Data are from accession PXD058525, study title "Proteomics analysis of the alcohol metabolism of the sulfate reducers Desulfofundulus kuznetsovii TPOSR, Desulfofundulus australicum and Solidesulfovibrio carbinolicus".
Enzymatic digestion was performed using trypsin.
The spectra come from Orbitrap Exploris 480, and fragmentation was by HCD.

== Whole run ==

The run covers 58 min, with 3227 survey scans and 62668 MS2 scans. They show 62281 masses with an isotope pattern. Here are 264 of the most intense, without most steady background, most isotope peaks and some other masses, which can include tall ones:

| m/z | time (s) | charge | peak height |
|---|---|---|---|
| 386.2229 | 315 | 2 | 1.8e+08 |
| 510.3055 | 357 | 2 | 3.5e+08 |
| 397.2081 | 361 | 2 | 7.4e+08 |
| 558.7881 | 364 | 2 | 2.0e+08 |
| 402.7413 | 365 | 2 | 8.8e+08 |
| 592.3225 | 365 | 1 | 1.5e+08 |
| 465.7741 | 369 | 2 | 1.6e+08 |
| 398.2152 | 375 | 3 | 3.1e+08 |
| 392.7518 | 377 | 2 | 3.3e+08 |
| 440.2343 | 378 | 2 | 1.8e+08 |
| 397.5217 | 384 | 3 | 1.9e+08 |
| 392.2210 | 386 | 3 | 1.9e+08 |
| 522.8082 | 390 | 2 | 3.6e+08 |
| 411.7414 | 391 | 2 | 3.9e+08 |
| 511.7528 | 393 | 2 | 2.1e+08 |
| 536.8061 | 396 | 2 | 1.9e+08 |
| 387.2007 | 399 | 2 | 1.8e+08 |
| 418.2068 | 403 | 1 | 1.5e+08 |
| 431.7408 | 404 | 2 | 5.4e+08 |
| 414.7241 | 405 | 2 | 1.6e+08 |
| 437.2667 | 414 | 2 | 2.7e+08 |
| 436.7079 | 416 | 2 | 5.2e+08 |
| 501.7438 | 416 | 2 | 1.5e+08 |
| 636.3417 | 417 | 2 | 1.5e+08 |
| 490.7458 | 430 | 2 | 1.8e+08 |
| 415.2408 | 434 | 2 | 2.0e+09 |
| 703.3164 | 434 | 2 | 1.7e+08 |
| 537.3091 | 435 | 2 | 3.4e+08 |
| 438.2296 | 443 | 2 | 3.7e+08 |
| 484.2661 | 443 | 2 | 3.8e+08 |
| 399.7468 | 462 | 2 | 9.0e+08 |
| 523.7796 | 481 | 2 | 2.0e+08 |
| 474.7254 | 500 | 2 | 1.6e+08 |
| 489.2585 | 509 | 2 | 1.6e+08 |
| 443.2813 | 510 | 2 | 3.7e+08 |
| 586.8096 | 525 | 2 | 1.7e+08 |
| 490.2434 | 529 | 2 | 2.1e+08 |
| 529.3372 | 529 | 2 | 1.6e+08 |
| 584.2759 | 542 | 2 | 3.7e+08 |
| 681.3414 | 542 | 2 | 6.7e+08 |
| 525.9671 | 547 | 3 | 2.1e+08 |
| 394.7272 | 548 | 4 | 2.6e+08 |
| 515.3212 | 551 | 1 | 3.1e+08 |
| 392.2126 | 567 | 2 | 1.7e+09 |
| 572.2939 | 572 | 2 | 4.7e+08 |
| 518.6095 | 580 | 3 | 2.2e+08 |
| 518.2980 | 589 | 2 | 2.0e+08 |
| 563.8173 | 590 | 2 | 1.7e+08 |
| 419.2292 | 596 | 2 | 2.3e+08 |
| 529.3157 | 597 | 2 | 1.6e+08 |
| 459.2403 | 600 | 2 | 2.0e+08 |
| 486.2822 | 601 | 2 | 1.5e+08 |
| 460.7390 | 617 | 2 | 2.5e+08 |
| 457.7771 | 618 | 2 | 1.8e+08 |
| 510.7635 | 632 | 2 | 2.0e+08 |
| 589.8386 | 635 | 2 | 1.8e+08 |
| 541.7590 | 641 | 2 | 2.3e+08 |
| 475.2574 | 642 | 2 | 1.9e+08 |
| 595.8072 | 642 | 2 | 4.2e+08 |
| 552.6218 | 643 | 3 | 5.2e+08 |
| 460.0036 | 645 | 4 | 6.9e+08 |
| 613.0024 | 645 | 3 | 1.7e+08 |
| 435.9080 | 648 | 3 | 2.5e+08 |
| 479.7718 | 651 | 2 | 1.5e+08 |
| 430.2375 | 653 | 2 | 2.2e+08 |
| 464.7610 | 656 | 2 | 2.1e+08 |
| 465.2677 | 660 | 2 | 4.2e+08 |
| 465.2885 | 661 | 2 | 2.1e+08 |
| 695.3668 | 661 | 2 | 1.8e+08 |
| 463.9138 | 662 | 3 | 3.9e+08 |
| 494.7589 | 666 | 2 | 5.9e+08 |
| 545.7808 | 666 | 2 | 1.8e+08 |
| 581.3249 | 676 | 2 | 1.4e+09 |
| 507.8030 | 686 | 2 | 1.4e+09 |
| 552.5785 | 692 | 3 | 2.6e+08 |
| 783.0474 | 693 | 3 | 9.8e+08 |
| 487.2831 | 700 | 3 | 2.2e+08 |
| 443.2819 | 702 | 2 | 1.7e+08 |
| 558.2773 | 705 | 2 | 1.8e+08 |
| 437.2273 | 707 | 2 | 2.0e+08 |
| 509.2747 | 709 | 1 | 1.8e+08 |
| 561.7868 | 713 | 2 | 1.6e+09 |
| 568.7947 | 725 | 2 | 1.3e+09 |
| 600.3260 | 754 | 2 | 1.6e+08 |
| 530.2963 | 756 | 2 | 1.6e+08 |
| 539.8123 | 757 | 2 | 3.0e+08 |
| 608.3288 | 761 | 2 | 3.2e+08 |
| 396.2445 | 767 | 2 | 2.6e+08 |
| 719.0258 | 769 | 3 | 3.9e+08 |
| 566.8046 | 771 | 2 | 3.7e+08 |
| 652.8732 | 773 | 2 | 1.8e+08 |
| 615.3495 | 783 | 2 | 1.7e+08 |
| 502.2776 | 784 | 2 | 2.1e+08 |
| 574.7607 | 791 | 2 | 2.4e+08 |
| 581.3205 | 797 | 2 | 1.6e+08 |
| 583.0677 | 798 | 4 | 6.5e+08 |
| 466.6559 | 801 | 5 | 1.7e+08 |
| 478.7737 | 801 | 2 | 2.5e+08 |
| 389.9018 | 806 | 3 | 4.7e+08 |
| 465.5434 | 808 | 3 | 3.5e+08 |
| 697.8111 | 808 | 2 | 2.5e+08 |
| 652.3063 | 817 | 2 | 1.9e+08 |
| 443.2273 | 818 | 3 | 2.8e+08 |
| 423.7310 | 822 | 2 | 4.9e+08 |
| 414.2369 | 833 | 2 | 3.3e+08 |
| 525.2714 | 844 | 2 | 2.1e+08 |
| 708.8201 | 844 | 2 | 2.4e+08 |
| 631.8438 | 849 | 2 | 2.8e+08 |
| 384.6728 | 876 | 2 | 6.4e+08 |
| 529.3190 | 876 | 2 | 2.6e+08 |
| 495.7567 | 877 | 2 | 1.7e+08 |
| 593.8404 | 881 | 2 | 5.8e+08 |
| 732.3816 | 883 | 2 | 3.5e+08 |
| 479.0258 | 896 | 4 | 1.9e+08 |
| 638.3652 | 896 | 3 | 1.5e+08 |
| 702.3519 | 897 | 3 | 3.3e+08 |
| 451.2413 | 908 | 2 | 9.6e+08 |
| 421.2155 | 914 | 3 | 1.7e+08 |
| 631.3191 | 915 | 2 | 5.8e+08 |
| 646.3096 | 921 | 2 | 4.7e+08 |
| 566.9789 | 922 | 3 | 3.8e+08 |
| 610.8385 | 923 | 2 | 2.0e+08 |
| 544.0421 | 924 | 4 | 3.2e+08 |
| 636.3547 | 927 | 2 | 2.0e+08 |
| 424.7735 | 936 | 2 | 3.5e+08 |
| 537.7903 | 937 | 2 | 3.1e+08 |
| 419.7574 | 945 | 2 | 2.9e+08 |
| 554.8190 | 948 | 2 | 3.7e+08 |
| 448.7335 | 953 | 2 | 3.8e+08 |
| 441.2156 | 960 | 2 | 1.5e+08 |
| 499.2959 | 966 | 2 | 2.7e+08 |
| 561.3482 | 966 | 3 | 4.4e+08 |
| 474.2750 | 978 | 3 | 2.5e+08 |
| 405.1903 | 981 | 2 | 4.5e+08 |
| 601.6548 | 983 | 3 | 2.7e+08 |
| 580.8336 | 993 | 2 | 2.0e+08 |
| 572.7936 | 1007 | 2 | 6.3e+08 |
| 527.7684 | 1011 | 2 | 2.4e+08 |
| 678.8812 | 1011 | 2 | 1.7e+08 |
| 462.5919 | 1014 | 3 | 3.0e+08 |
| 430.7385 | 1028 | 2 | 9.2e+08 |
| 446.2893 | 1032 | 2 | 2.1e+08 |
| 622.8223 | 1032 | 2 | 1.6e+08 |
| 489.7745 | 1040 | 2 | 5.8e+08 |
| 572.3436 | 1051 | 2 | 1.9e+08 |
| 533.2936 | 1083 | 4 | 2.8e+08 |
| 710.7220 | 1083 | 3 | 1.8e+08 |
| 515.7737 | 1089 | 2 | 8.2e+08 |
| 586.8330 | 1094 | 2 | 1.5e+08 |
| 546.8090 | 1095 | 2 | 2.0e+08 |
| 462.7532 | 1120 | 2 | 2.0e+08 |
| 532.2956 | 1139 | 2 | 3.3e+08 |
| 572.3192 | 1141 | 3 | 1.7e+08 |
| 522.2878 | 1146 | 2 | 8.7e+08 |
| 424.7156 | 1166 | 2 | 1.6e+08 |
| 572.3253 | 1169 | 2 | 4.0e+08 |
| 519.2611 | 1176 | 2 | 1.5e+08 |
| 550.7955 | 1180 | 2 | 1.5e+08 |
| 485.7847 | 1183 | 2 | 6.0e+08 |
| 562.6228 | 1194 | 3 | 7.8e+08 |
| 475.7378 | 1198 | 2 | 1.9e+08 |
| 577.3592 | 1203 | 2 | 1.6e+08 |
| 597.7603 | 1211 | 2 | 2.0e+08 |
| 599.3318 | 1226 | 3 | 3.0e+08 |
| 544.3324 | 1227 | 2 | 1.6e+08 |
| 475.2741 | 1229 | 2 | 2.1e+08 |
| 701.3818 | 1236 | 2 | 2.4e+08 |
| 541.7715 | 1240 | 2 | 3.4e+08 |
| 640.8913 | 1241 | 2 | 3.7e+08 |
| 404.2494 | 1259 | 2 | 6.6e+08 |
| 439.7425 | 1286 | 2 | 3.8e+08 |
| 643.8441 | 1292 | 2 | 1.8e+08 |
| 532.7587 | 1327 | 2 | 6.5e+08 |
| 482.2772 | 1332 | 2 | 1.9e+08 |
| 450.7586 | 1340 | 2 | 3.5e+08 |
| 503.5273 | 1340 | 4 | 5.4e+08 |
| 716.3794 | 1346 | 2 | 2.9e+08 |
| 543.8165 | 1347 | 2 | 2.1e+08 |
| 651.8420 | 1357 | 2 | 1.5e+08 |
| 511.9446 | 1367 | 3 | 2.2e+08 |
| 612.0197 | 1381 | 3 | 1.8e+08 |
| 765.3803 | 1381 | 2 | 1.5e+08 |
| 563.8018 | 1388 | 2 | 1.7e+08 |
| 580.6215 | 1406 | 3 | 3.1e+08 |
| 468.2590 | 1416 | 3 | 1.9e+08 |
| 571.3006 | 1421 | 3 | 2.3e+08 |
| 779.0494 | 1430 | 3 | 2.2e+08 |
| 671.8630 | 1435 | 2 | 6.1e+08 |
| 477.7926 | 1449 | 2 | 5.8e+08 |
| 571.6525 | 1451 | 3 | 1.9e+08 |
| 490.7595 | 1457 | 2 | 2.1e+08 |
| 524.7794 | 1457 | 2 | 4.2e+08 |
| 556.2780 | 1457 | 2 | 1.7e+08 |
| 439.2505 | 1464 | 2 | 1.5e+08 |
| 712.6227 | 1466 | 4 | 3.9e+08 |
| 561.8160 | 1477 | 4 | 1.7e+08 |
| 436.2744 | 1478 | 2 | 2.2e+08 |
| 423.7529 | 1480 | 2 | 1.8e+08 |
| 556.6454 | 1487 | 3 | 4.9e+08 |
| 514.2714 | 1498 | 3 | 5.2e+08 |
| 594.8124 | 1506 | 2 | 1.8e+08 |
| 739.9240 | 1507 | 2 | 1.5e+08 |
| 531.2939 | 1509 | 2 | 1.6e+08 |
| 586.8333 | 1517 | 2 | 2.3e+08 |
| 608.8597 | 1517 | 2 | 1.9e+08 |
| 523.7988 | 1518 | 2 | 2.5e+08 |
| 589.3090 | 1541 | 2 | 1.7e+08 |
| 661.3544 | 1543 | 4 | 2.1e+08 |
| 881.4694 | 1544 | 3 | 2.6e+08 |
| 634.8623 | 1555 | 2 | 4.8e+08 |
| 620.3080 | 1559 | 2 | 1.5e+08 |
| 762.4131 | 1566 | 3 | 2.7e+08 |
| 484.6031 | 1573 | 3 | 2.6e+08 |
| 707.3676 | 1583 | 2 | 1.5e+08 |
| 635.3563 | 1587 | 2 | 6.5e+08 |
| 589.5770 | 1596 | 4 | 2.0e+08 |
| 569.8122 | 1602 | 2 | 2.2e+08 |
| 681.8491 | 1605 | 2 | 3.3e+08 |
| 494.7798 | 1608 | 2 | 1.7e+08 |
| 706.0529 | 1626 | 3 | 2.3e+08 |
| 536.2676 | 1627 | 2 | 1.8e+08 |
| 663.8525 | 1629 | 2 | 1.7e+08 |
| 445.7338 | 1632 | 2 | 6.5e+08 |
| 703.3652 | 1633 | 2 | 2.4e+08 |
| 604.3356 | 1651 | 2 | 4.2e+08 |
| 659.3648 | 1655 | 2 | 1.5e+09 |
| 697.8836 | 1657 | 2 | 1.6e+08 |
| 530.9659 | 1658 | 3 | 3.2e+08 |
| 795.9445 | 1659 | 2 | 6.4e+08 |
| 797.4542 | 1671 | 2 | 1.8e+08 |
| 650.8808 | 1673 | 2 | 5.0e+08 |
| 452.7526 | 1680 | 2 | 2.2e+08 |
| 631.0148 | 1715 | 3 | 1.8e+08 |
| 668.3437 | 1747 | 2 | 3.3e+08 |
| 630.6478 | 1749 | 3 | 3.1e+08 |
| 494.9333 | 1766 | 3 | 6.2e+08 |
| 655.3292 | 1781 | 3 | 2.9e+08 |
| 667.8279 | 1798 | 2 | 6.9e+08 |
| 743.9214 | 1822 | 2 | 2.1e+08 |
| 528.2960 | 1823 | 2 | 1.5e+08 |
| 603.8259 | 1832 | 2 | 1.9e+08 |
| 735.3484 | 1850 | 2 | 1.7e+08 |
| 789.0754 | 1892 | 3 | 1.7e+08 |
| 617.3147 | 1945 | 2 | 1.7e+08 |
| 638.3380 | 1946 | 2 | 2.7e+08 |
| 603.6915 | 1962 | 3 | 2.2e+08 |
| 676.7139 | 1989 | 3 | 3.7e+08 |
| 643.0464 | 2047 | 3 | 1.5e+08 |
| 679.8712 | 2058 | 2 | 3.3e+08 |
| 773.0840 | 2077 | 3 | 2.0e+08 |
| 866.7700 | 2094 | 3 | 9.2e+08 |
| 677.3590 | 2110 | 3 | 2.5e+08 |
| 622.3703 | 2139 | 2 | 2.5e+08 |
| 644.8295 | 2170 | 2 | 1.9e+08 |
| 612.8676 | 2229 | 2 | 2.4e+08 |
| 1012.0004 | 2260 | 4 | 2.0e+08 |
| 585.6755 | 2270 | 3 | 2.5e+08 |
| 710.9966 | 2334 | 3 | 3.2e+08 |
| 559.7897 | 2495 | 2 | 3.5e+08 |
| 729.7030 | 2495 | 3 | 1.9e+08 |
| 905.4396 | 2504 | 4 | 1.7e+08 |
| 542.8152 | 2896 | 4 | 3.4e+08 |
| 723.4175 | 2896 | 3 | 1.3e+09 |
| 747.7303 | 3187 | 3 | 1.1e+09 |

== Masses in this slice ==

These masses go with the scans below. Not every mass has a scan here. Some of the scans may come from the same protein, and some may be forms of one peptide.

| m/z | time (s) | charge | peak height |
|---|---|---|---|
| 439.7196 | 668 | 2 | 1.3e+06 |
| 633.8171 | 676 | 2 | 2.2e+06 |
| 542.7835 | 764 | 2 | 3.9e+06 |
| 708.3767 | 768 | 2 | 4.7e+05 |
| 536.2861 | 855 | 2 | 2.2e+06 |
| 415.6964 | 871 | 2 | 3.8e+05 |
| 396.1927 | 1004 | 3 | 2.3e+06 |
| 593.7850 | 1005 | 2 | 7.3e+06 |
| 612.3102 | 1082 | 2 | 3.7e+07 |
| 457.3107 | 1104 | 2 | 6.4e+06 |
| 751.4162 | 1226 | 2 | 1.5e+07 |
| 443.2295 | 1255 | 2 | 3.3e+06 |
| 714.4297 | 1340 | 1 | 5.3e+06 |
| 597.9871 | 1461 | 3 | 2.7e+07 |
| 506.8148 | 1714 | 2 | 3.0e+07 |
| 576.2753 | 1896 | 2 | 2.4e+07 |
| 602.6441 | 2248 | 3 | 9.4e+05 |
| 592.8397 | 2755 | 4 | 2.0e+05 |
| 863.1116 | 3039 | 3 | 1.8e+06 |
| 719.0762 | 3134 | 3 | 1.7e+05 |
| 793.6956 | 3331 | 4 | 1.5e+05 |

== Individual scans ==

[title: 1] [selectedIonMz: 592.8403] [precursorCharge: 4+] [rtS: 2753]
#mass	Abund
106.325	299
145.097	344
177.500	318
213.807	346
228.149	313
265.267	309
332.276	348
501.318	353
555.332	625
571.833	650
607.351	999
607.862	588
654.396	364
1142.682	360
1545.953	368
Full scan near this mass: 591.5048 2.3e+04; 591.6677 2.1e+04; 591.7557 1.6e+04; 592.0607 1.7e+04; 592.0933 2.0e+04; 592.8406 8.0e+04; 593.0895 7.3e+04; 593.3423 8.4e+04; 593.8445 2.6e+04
Leading candidate: GRIDLVTATDLAVEDGLKAALAR (confidence 0.60)
Source protein: Inositol-1-monophosphatase (C3Y92_08360, A0A4V0YQR7, Solidesulfovibrio carbinolicus), if the peptide is right
Ion assignments:
ion	m/z
y5+	501.318
y11++	571.833
y12++ +A	607.351
b5+	555.332
b6+ +V	654.396

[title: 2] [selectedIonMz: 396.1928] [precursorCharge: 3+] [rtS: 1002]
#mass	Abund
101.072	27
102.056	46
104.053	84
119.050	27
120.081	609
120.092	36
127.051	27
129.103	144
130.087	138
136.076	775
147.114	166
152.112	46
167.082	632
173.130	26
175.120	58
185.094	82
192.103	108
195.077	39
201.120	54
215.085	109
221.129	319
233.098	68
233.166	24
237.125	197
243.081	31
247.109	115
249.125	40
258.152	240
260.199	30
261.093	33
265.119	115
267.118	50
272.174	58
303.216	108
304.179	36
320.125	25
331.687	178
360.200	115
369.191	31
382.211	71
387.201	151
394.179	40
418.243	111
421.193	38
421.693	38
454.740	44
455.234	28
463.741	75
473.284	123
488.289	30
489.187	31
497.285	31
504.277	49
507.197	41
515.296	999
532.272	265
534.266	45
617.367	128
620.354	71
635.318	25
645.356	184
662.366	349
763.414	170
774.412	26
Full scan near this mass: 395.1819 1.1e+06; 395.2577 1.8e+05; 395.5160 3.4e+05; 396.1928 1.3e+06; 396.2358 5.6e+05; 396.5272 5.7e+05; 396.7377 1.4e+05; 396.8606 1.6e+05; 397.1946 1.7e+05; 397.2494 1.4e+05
Leading candidate: EMYTFPDRK (confidence 0.99)
Source protein: Histidine--tRNA ligase (hisS, A0A4P6HG61, Solidesulfovibrio carbinolicus)
Ion assignments:
ion	m/z
y1+ +K	147.114
y2+ +R	303.216
y2++	152.112
y3+ +D	418.243
y4+ +P	515.296
y4++	258.152
y5+ +F	662.366
y5++	331.687
y6+ +T	763.414
y6++	382.211
y7++ +Y	463.741
b2+ +EM	261.093
y1-H2O+	129.103
y1-NH3+	130.087
y4-H2O+	497.285
y7-H2O++	454.740
y7-NH3++	455.234
b2-H2O+	243.081
b4-H2O+	507.197
a1+	102.056
a2+	233.098
int. TF-CO	221.129
int. YT-CO	237.125
int. YT-H2O	247.109
int. TF	249.125
int. YT	265.119
int. PDR	369.191
imm. M	104.053
imm. F	120.081
imm. Y	136.076
Likely interfering peptide: GDFLNAR (2+), giving y1+ 175.120, b3+ 320.125, y3+ 360.200, y4+ 473.284, y5+ 620.354

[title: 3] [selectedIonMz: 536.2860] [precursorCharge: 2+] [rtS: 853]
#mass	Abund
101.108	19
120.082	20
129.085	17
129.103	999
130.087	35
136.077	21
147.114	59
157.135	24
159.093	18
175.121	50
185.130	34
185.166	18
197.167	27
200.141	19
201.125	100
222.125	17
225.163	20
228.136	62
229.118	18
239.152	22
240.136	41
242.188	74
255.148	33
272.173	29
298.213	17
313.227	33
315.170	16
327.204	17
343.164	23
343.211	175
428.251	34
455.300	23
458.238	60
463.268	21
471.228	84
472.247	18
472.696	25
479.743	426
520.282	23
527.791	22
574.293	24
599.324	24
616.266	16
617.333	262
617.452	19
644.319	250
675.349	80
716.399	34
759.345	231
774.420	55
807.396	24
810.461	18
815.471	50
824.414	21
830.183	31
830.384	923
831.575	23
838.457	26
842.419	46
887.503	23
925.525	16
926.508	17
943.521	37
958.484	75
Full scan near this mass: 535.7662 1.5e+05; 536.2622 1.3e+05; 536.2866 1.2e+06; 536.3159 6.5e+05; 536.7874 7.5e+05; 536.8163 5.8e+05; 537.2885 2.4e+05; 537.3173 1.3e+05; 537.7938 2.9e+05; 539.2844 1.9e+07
Leading candidate: IKADWDAPR (confidence 0.99)
Source protein: Inositol-1-monophosphatase (C3Y92_08360, A0A4V0YQR7, Solidesulfovibrio carbinolicus)
Ion assignments:
ion	m/z
y1+ +R	175.121
y2+ +P	272.173
y3+ +A	343.211
y4+ +D	458.238
y5+ +W	644.319
y6+ +D	759.345
y7+ +A	830.384
y8+ +K	958.484
y8++	479.743
b2+ +IK	242.188
b3+ +A	313.227
b4+ +D	428.251
y2-NH3+	255.148
y8-NH3++	471.228
b2-NH3+	225.163
int. KA	200.141
int. KAD	315.170
imm. K	101.108
imm. W	159.093
Likely interfering peptide: KQVVPPFEK (2+), giving y1+ 147.114, b4+ 455.300, y4+ 520.282, y5+ 617.333, y6+ 716.399, y7+ 815.471, b8+ 925.525

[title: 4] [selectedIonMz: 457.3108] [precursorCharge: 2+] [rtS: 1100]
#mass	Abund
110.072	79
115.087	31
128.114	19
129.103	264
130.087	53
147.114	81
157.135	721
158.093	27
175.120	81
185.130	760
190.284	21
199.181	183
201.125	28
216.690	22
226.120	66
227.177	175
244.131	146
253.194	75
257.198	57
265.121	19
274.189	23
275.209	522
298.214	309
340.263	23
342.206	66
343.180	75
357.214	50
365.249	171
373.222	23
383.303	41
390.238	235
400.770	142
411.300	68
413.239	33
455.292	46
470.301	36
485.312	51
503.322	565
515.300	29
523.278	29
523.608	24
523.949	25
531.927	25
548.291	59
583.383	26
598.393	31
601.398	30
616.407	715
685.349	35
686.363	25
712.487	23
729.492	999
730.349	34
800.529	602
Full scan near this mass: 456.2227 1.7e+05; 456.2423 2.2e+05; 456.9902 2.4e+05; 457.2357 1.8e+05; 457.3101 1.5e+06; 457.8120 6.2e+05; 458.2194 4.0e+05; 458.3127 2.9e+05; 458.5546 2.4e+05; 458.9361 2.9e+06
Leading candidate: LALLIDKK (confidence 0.99)
Source protein: Histidine--tRNA ligase (hisS, A0A4P6HG61, Solidesulfovibrio carbinolicus)
Ion assignments:
ion	m/z
y1+ +K	147.114
y2+ +K	275.209
y3+ +D	390.238
y4+ +I	503.322
y5+ +L	616.407
y6+ +L	729.492
y6++	365.249
y7+ +A	800.529
y7++	400.770
b2+ +LA	185.130
b3+ +L	298.214
b4+ +L	411.300
y1-H2O+	129.103
y1-NH3+	130.087
y2-H2O+	257.198
y4-H2O+	485.312
y5-H2O+	598.393
a2+	157.135
a4+	383.303
int. LL-CO	199.181
int. LL	227.177
int. DK	244.131
int. LLI	340.263
int. LID	342.206
int. IDK	357.214
int. LLID	455.292
int. LIDK	470.301

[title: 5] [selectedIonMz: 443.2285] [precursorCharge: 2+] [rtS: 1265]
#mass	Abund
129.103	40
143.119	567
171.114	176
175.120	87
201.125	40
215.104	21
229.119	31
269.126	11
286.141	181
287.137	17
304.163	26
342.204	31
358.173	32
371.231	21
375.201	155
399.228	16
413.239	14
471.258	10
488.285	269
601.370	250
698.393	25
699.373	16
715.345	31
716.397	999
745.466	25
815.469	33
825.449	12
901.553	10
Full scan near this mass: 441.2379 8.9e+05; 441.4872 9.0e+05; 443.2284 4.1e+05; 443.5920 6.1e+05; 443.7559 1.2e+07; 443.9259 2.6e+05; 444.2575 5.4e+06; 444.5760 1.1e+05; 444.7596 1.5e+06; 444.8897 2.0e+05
Leading candidate: GLDYYVR (confidence 0.80)
Source protein: Histidine--tRNA ligase (hisS, A0A4P6HG61, Solidesulfovibrio carbinolicus), if the peptide is right
Ion assignments:
ion	m/z
y1+ +R	175.120
y5+	715.345
y5++	358.173
b2+ +GL	171.114
b3+ +D	286.141
a2+	143.119
Likely interfering peptide: AVDLLAER (2+), giving y2+ 304.163, y3+ 375.201, b4+ 399.228, y4+ 488.285, y5+ 601.370, y6+ 716.397, y7+ 815.469

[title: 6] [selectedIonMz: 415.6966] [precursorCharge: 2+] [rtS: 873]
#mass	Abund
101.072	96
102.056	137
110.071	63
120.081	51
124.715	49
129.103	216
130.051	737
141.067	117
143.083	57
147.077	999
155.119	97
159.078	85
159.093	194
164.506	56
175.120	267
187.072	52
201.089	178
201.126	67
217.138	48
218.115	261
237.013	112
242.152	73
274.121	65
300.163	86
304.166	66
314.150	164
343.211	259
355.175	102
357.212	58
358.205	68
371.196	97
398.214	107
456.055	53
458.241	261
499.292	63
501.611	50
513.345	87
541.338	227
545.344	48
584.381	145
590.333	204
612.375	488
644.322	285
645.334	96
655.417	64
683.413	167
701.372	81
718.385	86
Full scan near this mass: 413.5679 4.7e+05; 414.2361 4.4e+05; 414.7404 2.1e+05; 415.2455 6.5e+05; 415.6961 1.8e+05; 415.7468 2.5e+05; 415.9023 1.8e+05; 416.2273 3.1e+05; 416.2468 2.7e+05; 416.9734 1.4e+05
Relative to scan 3, this peptide measures about 241.18 Da lighter. Recurring here: that scan's y1+, y3+, y4+ and y5+. Shifted by that mass: that scan's b4+ to 187.072 (b2+ here).
Leading candidate: ADWDAPR (confidence 0.95)
Source protein: Inositol-1-monophosphatase (C3Y92_08360, A0A4V0YQR7, Solidesulfovibrio carbinolicus)
Ion assignments:
ion	m/z
y1+ +R	175.120
y3+ +AP	343.211
y4+ +D	458.241
y5+ +W	644.322
b2+ +AD	187.072
y5-NH3++	314.150
a2+	159.078
imm. W	159.093

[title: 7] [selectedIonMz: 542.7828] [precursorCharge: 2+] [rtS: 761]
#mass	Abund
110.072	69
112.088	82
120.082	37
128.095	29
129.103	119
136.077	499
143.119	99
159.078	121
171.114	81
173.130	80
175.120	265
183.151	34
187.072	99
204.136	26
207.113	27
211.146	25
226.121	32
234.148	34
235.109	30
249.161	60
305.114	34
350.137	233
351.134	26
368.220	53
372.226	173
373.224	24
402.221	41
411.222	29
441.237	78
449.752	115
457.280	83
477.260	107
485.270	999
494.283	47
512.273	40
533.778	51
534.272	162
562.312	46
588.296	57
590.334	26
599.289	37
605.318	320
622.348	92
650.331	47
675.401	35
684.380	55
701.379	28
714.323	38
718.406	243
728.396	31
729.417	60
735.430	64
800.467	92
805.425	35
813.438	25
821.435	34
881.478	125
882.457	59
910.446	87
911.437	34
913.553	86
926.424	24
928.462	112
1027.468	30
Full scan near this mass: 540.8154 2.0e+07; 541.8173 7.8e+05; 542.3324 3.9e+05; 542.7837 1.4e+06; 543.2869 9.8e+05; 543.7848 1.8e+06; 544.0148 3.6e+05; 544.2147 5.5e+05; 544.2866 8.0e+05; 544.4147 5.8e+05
Leading candidate: DAYIQYRR (confidence 0.95)
Source protein: VacJ family lipoprotein (C3Y92_11070, A0A4P6HM92, Solidesulfovibrio carbinolicus)
Ion assignments:
ion	m/z
y1+ +R	175.120
y3+ +YR	494.283
y4+ +Q	622.348
y5+ +I	735.430
y5++	368.220
y6++ +Y	449.752
y7++ +A	485.270
b2+ +DA	187.072
b3+ +Y	350.137
b7+	910.446
y3-NH3+	477.260
y4-NH3+	605.318
y5-NH3+	718.406
y6-NH3++	441.237
a2+	159.078
a7+	882.457
precursor-H2O++	533.778
precursor-NH3++	534.272
int. AY-CO	207.113
int. AY	235.109
imm. R-NH3	112.088
imm. Y	136.077

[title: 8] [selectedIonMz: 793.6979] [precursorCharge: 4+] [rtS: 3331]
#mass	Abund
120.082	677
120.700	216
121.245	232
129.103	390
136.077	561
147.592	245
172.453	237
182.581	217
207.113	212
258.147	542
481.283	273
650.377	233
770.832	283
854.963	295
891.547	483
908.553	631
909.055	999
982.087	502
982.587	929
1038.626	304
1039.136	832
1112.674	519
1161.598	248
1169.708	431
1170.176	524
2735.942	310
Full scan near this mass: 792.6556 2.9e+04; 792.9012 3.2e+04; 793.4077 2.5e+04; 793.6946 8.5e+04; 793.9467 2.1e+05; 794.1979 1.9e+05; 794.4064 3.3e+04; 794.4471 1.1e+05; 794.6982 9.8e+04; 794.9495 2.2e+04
Leading candidate: SGLTNAYQNFIFPIRFLNALLQLDFKK (confidence 0.60)
Source protein: VacJ family lipoprotein (C3Y92_11070, A0A4P6HM92, Solidesulfovibrio carbinolicus), if the peptide is right
Ion assignments:
ion	m/z
y7+	891.547
y15++	908.553
y16++ +F	982.087
y17++ +I	1038.626
b3+ +SGL	258.147
y1-H2O+	129.103
imm. F	120.082
imm. Y	136.077
y15++ iso1	909.055
y16++ iso1	982.587

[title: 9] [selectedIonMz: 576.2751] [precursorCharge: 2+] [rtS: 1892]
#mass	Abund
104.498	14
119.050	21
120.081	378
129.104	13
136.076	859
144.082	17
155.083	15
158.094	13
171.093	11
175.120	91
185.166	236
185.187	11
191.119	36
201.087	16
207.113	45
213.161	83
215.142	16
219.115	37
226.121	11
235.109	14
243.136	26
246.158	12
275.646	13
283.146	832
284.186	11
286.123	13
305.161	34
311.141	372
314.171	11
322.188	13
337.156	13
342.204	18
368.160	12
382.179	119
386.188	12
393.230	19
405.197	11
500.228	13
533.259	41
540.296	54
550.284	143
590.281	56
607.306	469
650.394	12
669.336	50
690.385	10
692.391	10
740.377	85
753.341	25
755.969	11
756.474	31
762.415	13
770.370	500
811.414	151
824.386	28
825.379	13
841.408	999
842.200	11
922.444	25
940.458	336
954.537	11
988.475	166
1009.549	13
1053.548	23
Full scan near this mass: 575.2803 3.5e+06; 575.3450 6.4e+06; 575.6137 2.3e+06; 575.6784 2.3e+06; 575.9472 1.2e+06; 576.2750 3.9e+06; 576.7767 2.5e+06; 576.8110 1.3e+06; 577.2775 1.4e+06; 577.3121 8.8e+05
Leading candidate: YFAYGPMFR (confidence 0.99)
Source protein: Histidine--tRNA ligase (hisS, A0A4P6HG61, Solidesulfovibrio carbinolicus)
Ion assignments:
ion	m/z
y1+ +R	175.120
y2+ +F	322.188
y4+ +PM	550.284
y4++	275.646
y5+ +G	607.306
y6+ +Y	770.370
y7+ +A	841.408
y8+ +F	988.475
b2+ +YF	311.141
b3+ +A	382.179
y1-NH3+	158.094
y2-NH3+	305.161
y4-NH3+	533.259
y5-NH3+	590.281
y6-NH3+	753.341
y7-NH3+	824.386
a2+	283.146
int. GP	155.083
int. FA-CO	191.119
int. AY-CO	207.113
int. FA	219.115
int. AY	235.109
int. GPM	286.123
imm. F	120.081
imm. Y	136.076
Likely interfering peptide: VIEAAEFFAR (2+), giving b2+ 213.161, y2+ 246.158, b3+ 342.204, y3+ 393.230, y4+ 540.296, y5+ 669.336, y6+ 740.377, y7+ 811.414, y8+ 940.458, y9+ 1053.548

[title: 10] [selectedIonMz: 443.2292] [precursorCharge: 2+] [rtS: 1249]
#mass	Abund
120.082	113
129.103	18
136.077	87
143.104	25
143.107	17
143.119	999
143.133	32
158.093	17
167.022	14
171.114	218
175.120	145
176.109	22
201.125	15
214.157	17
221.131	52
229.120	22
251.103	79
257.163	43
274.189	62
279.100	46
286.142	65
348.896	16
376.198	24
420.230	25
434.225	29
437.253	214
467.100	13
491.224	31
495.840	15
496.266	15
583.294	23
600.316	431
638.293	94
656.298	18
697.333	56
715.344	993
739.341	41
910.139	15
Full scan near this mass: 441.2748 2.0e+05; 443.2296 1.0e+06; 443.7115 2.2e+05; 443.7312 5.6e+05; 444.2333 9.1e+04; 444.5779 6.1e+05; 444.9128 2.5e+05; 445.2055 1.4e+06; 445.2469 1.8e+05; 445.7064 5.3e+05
Leading candidate: GLDYYVR (confidence 0.99)
Source protein: Histidine--tRNA ligase (hisS, A0A4P6HG61, Solidesulfovibrio carbinolicus)
Ion assignments:
ion	m/z
y1+ +R	175.120
y2+ +V	274.189
y3+ +Y	437.253
y4+ +Y	600.316
y5+ +D	715.344
b2+ +GL	171.114
b3+ +D	286.142
y1-NH3+	158.093
y2-NH3+	257.163
y3-NH3+	420.230
y4-NH3+	583.294
y5-H2O+	697.333
a2+	143.119
precursor-H2O++	434.225
int. LD-CO	201.125
int. LD	229.120
int. DY-CO	251.103
int. DY	279.100
imm. Y	136.077

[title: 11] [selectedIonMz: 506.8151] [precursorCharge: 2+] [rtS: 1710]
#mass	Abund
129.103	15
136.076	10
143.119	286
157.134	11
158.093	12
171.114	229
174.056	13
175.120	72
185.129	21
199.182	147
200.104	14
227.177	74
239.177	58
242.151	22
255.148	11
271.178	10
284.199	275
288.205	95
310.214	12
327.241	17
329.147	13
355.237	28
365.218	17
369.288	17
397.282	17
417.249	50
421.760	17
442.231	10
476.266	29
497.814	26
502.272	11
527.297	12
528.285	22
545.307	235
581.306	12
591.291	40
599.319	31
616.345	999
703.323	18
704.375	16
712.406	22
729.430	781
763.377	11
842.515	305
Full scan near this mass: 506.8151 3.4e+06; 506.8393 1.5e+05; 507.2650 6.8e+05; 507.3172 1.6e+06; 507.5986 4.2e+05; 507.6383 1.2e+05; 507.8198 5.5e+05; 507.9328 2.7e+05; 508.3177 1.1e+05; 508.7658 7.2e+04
Leading candidate: GLLLAQELR (confidence 0.99)
Source protein: Histidine--tRNA ligase (hisS, A0A4P6HG61, Solidesulfovibrio carbinolicus)
Ion assignments:
ion	m/z
y1+ +R	175.120
y2+ +L	288.205
y3+ +E	417.249
y4+ +Q	545.307
y5+ +A	616.345
y6+ +L	729.430
y6++	365.218
y7+ +L	842.515
y7++	421.760
b2+ +GL	171.114
b3+ +L	284.199
b4+ +L	397.282
y1-NH3+	158.093
y2-NH3+	271.178
y4-H2O+	527.297
y4-NH3+	528.285
y5-NH3+	599.319
y6-NH3+	712.406
a2+	143.119
a4+	369.288
precursor-H2O++	497.814
int. LA-CO	157.134
int. LA	185.129
int. LL-CO	199.182
int. AQ	200.104
int. LL	227.177
int. AQE	329.147
int. LAQE	442.231

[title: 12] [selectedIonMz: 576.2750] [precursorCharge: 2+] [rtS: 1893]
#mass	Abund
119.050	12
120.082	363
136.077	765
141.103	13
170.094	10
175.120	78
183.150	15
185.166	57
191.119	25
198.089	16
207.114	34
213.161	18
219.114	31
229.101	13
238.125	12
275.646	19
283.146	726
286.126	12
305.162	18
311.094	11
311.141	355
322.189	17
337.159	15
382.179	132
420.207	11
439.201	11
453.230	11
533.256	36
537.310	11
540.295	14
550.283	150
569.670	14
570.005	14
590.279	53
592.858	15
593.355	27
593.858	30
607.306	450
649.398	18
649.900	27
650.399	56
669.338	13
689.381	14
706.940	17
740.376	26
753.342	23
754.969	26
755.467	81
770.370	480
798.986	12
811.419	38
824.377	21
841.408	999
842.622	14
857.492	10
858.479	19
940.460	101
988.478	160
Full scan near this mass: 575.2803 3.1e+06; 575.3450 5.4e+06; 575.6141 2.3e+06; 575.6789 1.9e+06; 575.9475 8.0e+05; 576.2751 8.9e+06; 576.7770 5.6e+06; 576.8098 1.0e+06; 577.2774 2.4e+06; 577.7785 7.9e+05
The same precursor as scan 9 and at about the same time. Recurring here: scan 9's y1+, y2+, y4+, y4++, y5+, y6+, y7+ and y8+.
Leading candidate: YFAYGPMFR (confidence 0.99)
Source protein: Histidine--tRNA ligase (hisS, A0A4P6HG61, Solidesulfovibrio carbinolicus)
Ion assignments:
ion	m/z
y1+ +R	175.120
y2+ +F	322.189
y3+ +M	453.230
y4+ +P	550.283
y4++	275.646
y5+ +G	607.306
y6+ +Y	770.370
y7+ +A	841.408
y8+ +F	988.478
b2+ +YF	311.141
b3+ +A	382.179
y2-NH3+	305.162
y4-NH3+	533.256
y5-NH3+	590.279
y6-NH3+	753.342
y7-NH3+	824.377
a2+	283.146
int. FA-CO	191.119
int. FA	219.114
int. PM	229.101
int. GPM	286.126
int. FAYG	439.201
imm. F	120.082
imm. Y	136.077
Likely interfering peptide: VIEAAEFFAR (2+), giving b2+ 213.161, y4+ 540.295, y5+ 669.338, y6+ 740.376, y7+ 811.419, y8+ 940.460

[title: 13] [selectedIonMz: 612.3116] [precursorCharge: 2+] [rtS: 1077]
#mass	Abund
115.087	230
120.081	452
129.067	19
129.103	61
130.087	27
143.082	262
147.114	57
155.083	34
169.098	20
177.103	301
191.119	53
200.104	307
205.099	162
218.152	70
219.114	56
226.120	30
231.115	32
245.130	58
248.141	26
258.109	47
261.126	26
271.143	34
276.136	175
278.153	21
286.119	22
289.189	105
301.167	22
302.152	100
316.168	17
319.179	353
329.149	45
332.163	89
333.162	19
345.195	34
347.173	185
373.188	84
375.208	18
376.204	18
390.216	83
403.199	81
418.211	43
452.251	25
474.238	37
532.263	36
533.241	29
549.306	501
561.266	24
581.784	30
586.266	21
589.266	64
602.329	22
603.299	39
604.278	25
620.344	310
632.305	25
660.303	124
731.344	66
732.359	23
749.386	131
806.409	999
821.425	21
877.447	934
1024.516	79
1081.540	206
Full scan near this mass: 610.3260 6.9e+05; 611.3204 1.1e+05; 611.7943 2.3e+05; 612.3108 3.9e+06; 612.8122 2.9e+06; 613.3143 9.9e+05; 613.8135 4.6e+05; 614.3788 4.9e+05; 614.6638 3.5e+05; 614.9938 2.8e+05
Leading candidate: AAGFAGEAPYAAK (confidence 0.99)
Source protein: Histidine--tRNA ligase (hisS, A0A4P6HG61, Solidesulfovibrio carbinolicus)
Ion assignments:
ion	m/z
y1+ +K	147.114
y2+ +A	218.152
y3+ +A	289.189
y4+ +Y	452.251
y5+ +P	549.306
y6+ +A	620.344
y7+ +E	749.386
y8+ +G	806.409
y9+ +A	877.447
y10+ +F	1024.516
y11+ +G	1081.540
b2+ +AA	143.082
b3+ +G	200.104
b4+ +F	347.173
b5+ +A	418.211
b7+ +GE	604.278
y1-H2O+	129.103
y1-NH3+	130.087
y7-NH3+	732.359
y11-H2O++	532.263
b7-H2O+	586.266
a2+	115.087
a4+	319.179
a5+	390.216
precursor-H2O++	603.299
int. AG	129.067
int. AP	169.098
int. GF-CO	177.103
int. FA-CO	191.119
int. GF	205.099
int. FA	219.114
int. AGE	258.109
int. PY	261.126
int. AGF	276.136
int. AGEA	329.149
int. APY	332.163
int. APYA	403.199
imm. F	120.081

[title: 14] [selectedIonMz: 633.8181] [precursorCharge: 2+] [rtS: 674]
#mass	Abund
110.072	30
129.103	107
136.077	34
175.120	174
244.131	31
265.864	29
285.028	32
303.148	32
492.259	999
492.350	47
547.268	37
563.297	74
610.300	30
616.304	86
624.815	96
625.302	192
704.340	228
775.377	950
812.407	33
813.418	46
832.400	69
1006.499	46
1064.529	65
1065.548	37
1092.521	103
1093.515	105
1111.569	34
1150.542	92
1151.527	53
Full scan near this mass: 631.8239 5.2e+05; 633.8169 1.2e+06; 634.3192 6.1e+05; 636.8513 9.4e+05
Leading candidate: VGSYRPDGPYR (confidence 0.99)
Source protein: Inositol-1-monophosphatase (C3Y92_08360, A0A4V0YQR7, Solidesulfovibrio carbinolicus)
Ion assignments:
ion	m/z
y1+ +R	175.120
y4+ +GPY	492.259
y6+ +PD	704.340
b3+ +VGS	244.131
b5+ +YR	563.297
b7+ +PD	775.377
b8+ +G	832.400
b10+ +PY	1092.521
y9-NH3+	1093.515
y10-NH3+	1150.542
a2+	129.103
a10+	1064.529
precursor-H2O++	624.815
precursor-NH3++	625.302
imm. Y	136.077

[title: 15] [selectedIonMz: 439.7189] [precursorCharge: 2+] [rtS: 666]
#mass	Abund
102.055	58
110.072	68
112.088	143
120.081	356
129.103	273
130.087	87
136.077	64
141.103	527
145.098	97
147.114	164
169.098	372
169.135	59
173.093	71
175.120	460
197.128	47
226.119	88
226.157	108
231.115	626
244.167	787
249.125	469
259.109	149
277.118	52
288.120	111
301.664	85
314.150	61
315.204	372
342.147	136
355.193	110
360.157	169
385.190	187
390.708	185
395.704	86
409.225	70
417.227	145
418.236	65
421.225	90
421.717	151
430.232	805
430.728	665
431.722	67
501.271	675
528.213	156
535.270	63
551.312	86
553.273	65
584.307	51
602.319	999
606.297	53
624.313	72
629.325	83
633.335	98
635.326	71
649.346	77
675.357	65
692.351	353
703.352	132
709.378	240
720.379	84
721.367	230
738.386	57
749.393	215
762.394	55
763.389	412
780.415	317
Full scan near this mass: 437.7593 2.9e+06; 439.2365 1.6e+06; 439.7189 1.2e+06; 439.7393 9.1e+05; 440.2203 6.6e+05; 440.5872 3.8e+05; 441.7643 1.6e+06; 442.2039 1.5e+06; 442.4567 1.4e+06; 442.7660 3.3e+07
Leading candidate: EFTADAPK (confidence 0.99)
Source protein: Histidine--tRNA ligase (hisS, A0A4P6HG61, Solidesulfovibrio carbinolicus)
Ion assignments:
ion	m/z
y1+ +K	147.114
y2+ +P	244.167
y3+ +A	315.204
y4+ +D	430.232
y5+ +A	501.271
y6+ +T	602.319
y6++	301.664
y7+ +F	749.393
b2+ +EF	277.118
y1-H2O+	129.103
y1-NH3+	130.087
y2-H2O+	226.157
y6-H2O+	584.307
b2-H2O+	259.109
b3-H2O+	360.157
a1+	102.055
a2+	249.125
int. AP-CO	141.103
int. TA-CO	145.098
int. AP	169.098
int. TA	173.093
int. TAD	288.120
imm. F	120.081

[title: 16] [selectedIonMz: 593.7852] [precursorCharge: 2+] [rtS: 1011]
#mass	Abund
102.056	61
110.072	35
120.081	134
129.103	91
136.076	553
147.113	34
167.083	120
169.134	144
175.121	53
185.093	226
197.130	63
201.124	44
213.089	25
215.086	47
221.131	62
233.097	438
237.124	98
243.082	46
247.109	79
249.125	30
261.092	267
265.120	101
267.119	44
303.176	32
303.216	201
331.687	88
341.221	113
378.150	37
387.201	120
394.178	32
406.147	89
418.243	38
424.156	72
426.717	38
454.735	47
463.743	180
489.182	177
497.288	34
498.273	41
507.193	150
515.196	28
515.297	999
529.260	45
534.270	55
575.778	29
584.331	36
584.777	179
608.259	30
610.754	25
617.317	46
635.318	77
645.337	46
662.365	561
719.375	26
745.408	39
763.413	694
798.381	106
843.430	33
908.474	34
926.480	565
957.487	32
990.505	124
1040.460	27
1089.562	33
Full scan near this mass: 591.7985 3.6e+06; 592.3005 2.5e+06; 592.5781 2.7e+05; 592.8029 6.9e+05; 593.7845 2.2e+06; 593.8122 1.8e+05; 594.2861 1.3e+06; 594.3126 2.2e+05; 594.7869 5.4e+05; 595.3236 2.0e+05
The same neutral mass as scan 2, in a different charge state and at about the same time. Shared peaks include that scan's y1+, y2+, y3+, y4+, y5+, y5++, y6+ and y7++.
Leading candidate: EMYTFPDRK (confidence 0.99)
Source protein: Histidine--tRNA ligase (hisS, A0A4P6HG61, Solidesulfovibrio carbinolicus)
Ion assignments:
ion	m/z
y1+ +K	147.113
y2+ +R	303.216
y3+ +D	418.243
y4+ +P	515.297
y5+ +F	662.365
y5++	331.687
y6+ +T	763.413
y7+ +Y	926.480
y7++	463.743
y8++ +M	529.260
b2+ +EM	261.092
b3+ +Y	424.156
b8+	1040.460
y1-H2O+	129.103
y4-H2O+	497.288
y4-NH3+	498.273
y5-NH3+	645.337
y6-H2O+	745.408
y7-H2O+	908.474
y7-H2O++	454.735
b2-H2O+	243.082
b3-H2O+	406.147
b4-H2O+	507.193
a1+	102.056
a2+	233.097
precursor-H2O++	584.777
int. PD-CO	185.093
int. PD	213.089
int. TF-CO	221.131
int. YT-CO	237.124
int. YT-H2O	247.109
int. TF	249.125
int. YT	265.120
imm. F	120.081
imm. Y	136.076

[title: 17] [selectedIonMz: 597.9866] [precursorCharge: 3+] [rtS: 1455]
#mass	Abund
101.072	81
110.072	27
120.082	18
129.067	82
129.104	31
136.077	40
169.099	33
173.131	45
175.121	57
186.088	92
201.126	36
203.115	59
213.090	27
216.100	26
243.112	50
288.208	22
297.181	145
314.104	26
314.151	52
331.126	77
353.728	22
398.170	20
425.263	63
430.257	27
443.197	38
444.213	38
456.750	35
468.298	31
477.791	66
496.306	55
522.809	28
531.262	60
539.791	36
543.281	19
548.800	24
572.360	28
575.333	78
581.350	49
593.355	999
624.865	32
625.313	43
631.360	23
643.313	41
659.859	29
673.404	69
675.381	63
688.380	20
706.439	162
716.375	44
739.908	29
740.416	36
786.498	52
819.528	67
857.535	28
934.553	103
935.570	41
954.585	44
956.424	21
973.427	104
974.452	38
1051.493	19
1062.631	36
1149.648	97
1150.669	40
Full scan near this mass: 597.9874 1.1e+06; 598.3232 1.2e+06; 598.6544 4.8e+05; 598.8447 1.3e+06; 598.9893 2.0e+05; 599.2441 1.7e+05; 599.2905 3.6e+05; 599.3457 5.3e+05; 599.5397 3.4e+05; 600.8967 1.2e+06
Leading candidate: AGGQETVSQDLLPAHLR (confidence 0.99)
Source protein: Histidine--tRNA ligase (hisS, A0A4P6HG61, Solidesulfovibrio carbinolicus)
Ion assignments:
ion	m/z
y1+ +R	175.121
y2+ +L	288.208
y3+ +H	425.263
y4+ +A	496.306
y5+ +P	593.355
y5++	297.181
y6+ +L	706.439
y6++	353.728
y7+ +L	819.528
y8+ +D	934.553
y9+ +Q	1062.631
y10+ +S	1149.648
y10++	575.333
y11++ +V	624.865
y12++ +T	675.381
y13++ +E	739.908
b2+ +AG	129.067
b3+ +G	186.088
b4+ +Q	314.151
b5+ +E	443.197
b7+ +TV	643.313
b10+ +SQD	973.427
y9-H2O++	522.809
a2+	101.072
int. PA	169.099
int. TV-CO	173.131
int. TV	201.126
int. SQ	216.100
int. SQD	331.126
int. SQDL	444.213
imm. H	110.072
y13++ iso1	740.416
Likely interfering peptide: AGNPALTAALAAR (2+), giving b3+ 243.112, y6+ 572.360, y7+ 673.404, y10+ 954.585

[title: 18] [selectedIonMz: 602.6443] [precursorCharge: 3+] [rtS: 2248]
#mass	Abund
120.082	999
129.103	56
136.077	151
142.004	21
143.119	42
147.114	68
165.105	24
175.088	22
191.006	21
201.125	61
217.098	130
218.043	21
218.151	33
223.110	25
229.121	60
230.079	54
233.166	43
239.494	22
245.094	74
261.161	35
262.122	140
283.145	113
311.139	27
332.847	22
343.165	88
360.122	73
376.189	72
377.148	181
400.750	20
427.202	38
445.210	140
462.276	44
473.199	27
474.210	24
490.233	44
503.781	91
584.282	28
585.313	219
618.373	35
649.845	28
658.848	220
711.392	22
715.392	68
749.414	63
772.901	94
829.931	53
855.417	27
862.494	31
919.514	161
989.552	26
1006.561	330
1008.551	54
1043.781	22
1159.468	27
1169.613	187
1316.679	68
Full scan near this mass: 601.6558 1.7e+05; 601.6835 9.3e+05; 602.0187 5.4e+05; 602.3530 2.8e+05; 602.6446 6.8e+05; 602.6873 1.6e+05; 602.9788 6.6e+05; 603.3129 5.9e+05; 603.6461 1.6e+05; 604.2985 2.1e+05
Leading candidate: FNDLFYSGLMRPFAK (confidence 0.99)
Source protein: VacJ family lipoprotein (C3Y92_11070, A0A4P6HM92, Solidesulfovibrio carbinolicus)
Ion assignments:
ion	m/z
y1+ +K	147.114
y2+ +A	218.151
y4+ +PF	462.276
y5+ +R	618.373
y6+ +M	749.414
y7+ +L	862.494
y8+ +G	919.514
y9+ +S	1006.561
y9++	503.781
y10+ +Y	1169.613
y10++	585.313
y11+ +F	1316.679
y11++	658.848
y12++ +L	715.392
y13++ +D	772.901
y14++ +N	829.931
b2+ +FN	262.122
b3+ +D	377.148
b4+ +L	490.233
y1-H2O+	129.103
y2-NH3+	201.125
y11-H2O++	649.845
b2-NH3+	245.094
b3-NH3+	360.122
b4-NH3+	473.199
int. DL	229.121
int. ND	230.079
int. LF-CO	233.166
int. LF	261.161
int. FY-CO	283.145
int. FY	311.139
int. NDL	343.165
int. DLF	376.189
imm. F	120.082
imm. Y	136.077

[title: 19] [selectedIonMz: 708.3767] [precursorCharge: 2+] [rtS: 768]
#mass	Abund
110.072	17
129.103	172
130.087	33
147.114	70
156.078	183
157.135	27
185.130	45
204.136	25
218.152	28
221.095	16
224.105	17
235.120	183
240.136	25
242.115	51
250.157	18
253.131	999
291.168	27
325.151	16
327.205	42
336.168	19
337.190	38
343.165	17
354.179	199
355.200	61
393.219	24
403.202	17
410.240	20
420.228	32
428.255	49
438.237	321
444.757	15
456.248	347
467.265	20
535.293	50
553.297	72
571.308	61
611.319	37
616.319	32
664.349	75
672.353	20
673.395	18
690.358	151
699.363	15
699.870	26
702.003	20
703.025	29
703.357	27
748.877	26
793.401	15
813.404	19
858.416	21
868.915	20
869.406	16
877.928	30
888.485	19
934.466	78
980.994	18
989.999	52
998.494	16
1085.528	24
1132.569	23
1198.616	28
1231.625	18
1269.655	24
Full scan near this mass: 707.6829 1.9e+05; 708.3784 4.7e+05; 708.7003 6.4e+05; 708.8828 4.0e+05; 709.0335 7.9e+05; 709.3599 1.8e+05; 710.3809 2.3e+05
Leading candidate: ALVEDGRASEGLAK (confidence 0.65)
Source protein: Histidine--tRNA ligase (hisS, A0A4P6HG61, Solidesulfovibrio carbinolicus), if the peptide is right
Ion assignments:
ion	m/z
y1+ +K	147.114
y2+ +A	218.152
y9++	444.757
y11+ +ED	1132.569
y12+ +V	1231.625
y12++	616.319
b2+ +AL	185.130
b11+	1085.528
b12+ +L	1198.616
b13+ +A	1269.655
y1-H2O+	129.103
y1-NH3+	130.087
y13-NH3++	664.349
a2+	157.135
precursor-NH3++	699.870

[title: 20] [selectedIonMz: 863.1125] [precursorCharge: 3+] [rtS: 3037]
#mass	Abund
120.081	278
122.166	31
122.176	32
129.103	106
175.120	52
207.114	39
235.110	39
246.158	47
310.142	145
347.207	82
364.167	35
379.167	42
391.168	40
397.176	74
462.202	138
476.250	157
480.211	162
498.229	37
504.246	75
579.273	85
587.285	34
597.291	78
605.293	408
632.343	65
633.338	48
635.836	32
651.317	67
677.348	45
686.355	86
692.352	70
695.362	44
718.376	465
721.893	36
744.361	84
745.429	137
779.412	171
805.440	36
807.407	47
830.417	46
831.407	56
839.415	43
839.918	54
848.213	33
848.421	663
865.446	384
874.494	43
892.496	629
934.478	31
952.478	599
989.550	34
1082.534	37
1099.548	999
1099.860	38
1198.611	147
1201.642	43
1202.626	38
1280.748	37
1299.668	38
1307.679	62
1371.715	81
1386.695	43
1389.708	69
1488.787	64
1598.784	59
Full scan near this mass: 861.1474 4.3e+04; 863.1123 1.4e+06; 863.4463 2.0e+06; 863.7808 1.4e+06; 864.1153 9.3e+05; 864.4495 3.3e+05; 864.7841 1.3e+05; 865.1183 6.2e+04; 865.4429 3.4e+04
Leading candidate: IKGFADLFPPDSTVFSFIEETAR (confidence 0.99)
Source protein: Histidine--tRNA ligase (hisS, A0A4P6HG61, Solidesulfovibrio carbinolicus)
Ion assignments:
ion	m/z
y1+ +R	175.120
y2+ +A	246.158
y3+ +T	347.207
y4+ +E	476.250
y5+ +E	605.293
y6+ +I	718.376
y7+ +F	865.446
y8+ +S	952.478
y9+ +F	1099.548
y10+ +V	1198.611
y11+ +T	1299.668
y12+ +S	1386.695
y14+ +PD	1598.784
y15++ +P	848.421
b6+	632.343
b7+ +L	745.429
b8+ +F	892.496
b9+ +P	989.550
b11+ +PD	1201.642
b13+ +ST	1389.708
b13++	695.362
b14+ +V	1488.787
y5-H2O+	587.285
y8-H2O+	934.478
y15-H2O++	839.415
b8-H2O+	874.494
b12-H2O++	635.836
b13-H2O+	1371.715
b13-H2O++	686.355
int. FS-CO	207.114
int. FS	235.110
int. PPD	310.142
int. PPDS	397.176
int. PPDSTV	597.291
imm. F	120.081
y15-H2O++ iso1	839.918
Likely interfering peptide: AMIRVPLLDGTLPYEILGQFGAGR (3+), giving y7+ 692.352, y8+ 805.440, b12+ 1280.748, y12+ 1307.679

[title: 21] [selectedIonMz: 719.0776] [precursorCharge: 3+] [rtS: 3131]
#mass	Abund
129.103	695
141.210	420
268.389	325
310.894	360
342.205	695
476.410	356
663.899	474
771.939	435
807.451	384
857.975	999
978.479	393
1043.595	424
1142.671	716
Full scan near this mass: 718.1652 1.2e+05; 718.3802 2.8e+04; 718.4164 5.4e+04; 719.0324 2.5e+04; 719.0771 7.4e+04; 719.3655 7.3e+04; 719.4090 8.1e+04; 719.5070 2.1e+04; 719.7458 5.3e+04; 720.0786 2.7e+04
Leading candidate: IDLVTATDLAVEDGLKAALAR (confidence 0.90)
Source protein: Inositol-1-monophosphatase (C3Y92_08360, A0A4V0YQR7, Solidesulfovibrio carbinolicus)
Ion assignments:
ion	m/z
y10+	1043.595
y11+ +V	1142.671
y13++ +LA	663.899
y15++ +TD	771.939
y16++ +A	807.451
y17++ +T	857.975
b3+ +IDL	342.205

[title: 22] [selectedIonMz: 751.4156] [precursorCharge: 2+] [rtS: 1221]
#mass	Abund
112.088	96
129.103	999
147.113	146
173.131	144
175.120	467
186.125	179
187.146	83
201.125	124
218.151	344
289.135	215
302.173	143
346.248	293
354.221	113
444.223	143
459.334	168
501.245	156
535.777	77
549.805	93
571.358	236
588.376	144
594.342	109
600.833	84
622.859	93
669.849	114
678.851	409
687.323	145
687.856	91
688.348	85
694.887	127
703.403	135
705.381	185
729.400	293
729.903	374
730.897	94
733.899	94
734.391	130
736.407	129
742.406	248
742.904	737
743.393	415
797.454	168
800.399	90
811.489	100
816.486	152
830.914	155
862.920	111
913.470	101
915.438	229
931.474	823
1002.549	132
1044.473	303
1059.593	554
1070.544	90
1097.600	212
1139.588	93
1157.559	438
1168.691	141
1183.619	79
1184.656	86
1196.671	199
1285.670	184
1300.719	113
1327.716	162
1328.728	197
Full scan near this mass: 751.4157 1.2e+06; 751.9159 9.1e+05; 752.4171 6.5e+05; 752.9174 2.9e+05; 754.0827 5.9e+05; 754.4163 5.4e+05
Leading candidate: SLTLRPEATAGVMR (confidence 0.99)
Source protein: Histidine--tRNA ligase (hisS, A0A4P6HG61, Solidesulfovibrio carbinolicus)
Ion assignments:
ion	m/z
y1+ +R	175.120
y7+	705.381
y9+ +PE	931.474
y11++ +LR	600.833
b2+ +SL	201.125
b3+ +T	302.173
b5+ +LR	571.358
b7+ +PE	797.454
b11+	1097.600
b12+ +V	1196.671
b13+ +M	1327.716
y2-NH3+	289.135
y7-NH3+	688.348
y9-H2O+	913.470
y10-NH3+	1070.544
y10-NH3++	535.777
y11-NH3+	1183.619
a2+	173.131
precursor-H2O++	742.406
precursor-NH3++	742.904
imm. R-NH3	112.088
b13+ iso1	1328.728

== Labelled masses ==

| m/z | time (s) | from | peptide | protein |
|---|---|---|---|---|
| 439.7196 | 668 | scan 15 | EFTADAPK | hisS |
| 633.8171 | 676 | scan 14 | VGSYRPDGPYR | Inositol-1-monophosphatase (A0A4V0YQR7) |
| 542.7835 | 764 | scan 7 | DAYIQYRR | VacJ family lipoprotein (A0A4P6HM92) |
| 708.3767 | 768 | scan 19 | ALVEDGRASEGLAK (uncertain) | hisS, if the peptide is right |
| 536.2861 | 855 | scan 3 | IKADWDAPR | Inositol-1-monophosphatase (A0A4V0YQR7) |
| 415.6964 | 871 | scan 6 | ADWDAPR | Inositol-1-monophosphatase (A0A4V0YQR7) |
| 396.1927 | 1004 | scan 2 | EMYTFPDRK | hisS |
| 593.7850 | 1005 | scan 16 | EMYTFPDRK | hisS |
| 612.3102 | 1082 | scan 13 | AAGFAGEAPYAAK | hisS |
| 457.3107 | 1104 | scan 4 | LALLIDKK | hisS |
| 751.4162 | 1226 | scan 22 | SLTLRPEATAGVMR | hisS |
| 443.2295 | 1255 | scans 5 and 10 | GLDYYVR | hisS |
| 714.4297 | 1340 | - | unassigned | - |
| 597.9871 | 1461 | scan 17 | AGGQETVSQDLLPAHLR | hisS |
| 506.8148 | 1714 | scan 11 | GLLLAQELR | hisS |
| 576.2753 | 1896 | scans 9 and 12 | YFAYGPMFR | hisS |
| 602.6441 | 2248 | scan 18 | FNDLFYSGLMRPFAK | VacJ family lipoprotein (A0A4P6HM92) |
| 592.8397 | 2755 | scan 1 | GRIDLVTATDLAVEDGLKAALAR (uncertain) | Inositol-1-monophosphatase (A0A4V0YQR7), if the peptide is right |
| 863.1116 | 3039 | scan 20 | IKGFADLFPPDSTVFSFIEETAR | hisS |
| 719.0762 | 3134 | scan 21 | IDLVTATDLAVEDGLKAALAR | Inositol-1-monophosphatase (A0A4V0YQR7) |
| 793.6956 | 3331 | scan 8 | SGLTNAYQNFIFPIRFLNALLQLDFKK (uncertain) | VacJ family lipoprotein (A0A4P6HM92), if the peptide is right |

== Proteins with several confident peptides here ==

- Scans 2, 4, 9, 10, 11, 12, 13, 15, 16, 17, 20 and 22: 10 peptides of Histidine--tRNA ligase (hisS, A0A4P6HG61, Solidesulfovibrio carbinolicus). These scans cover residues 7-29, 65-73, 76-89, 104-112, 216-223, 259-265, 311-318, 338-359 and 396-412 of its 421 residues. Scans 5 and 19 may belong here too.
- Scans 3, 6, 14 and 21: 4 peptides of Inositol-1-monophosphatase (C3Y92_08360, A0A4V0YQR7, Solidesulfovibrio carbinolicus). These scans cover residues 24-32, 40-60 and 229-239 of its 262 residues. Scan 1 may belong here too.
- Scans 7 and 18: 2 peptides of VacJ family lipoprotein (C3Y92_11070, A0A4P6HM92, Solidesulfovibrio carbinolicus). These scans cover residues 118-132 and 300-307 of its 312 residues. Scan 8 may belong here too.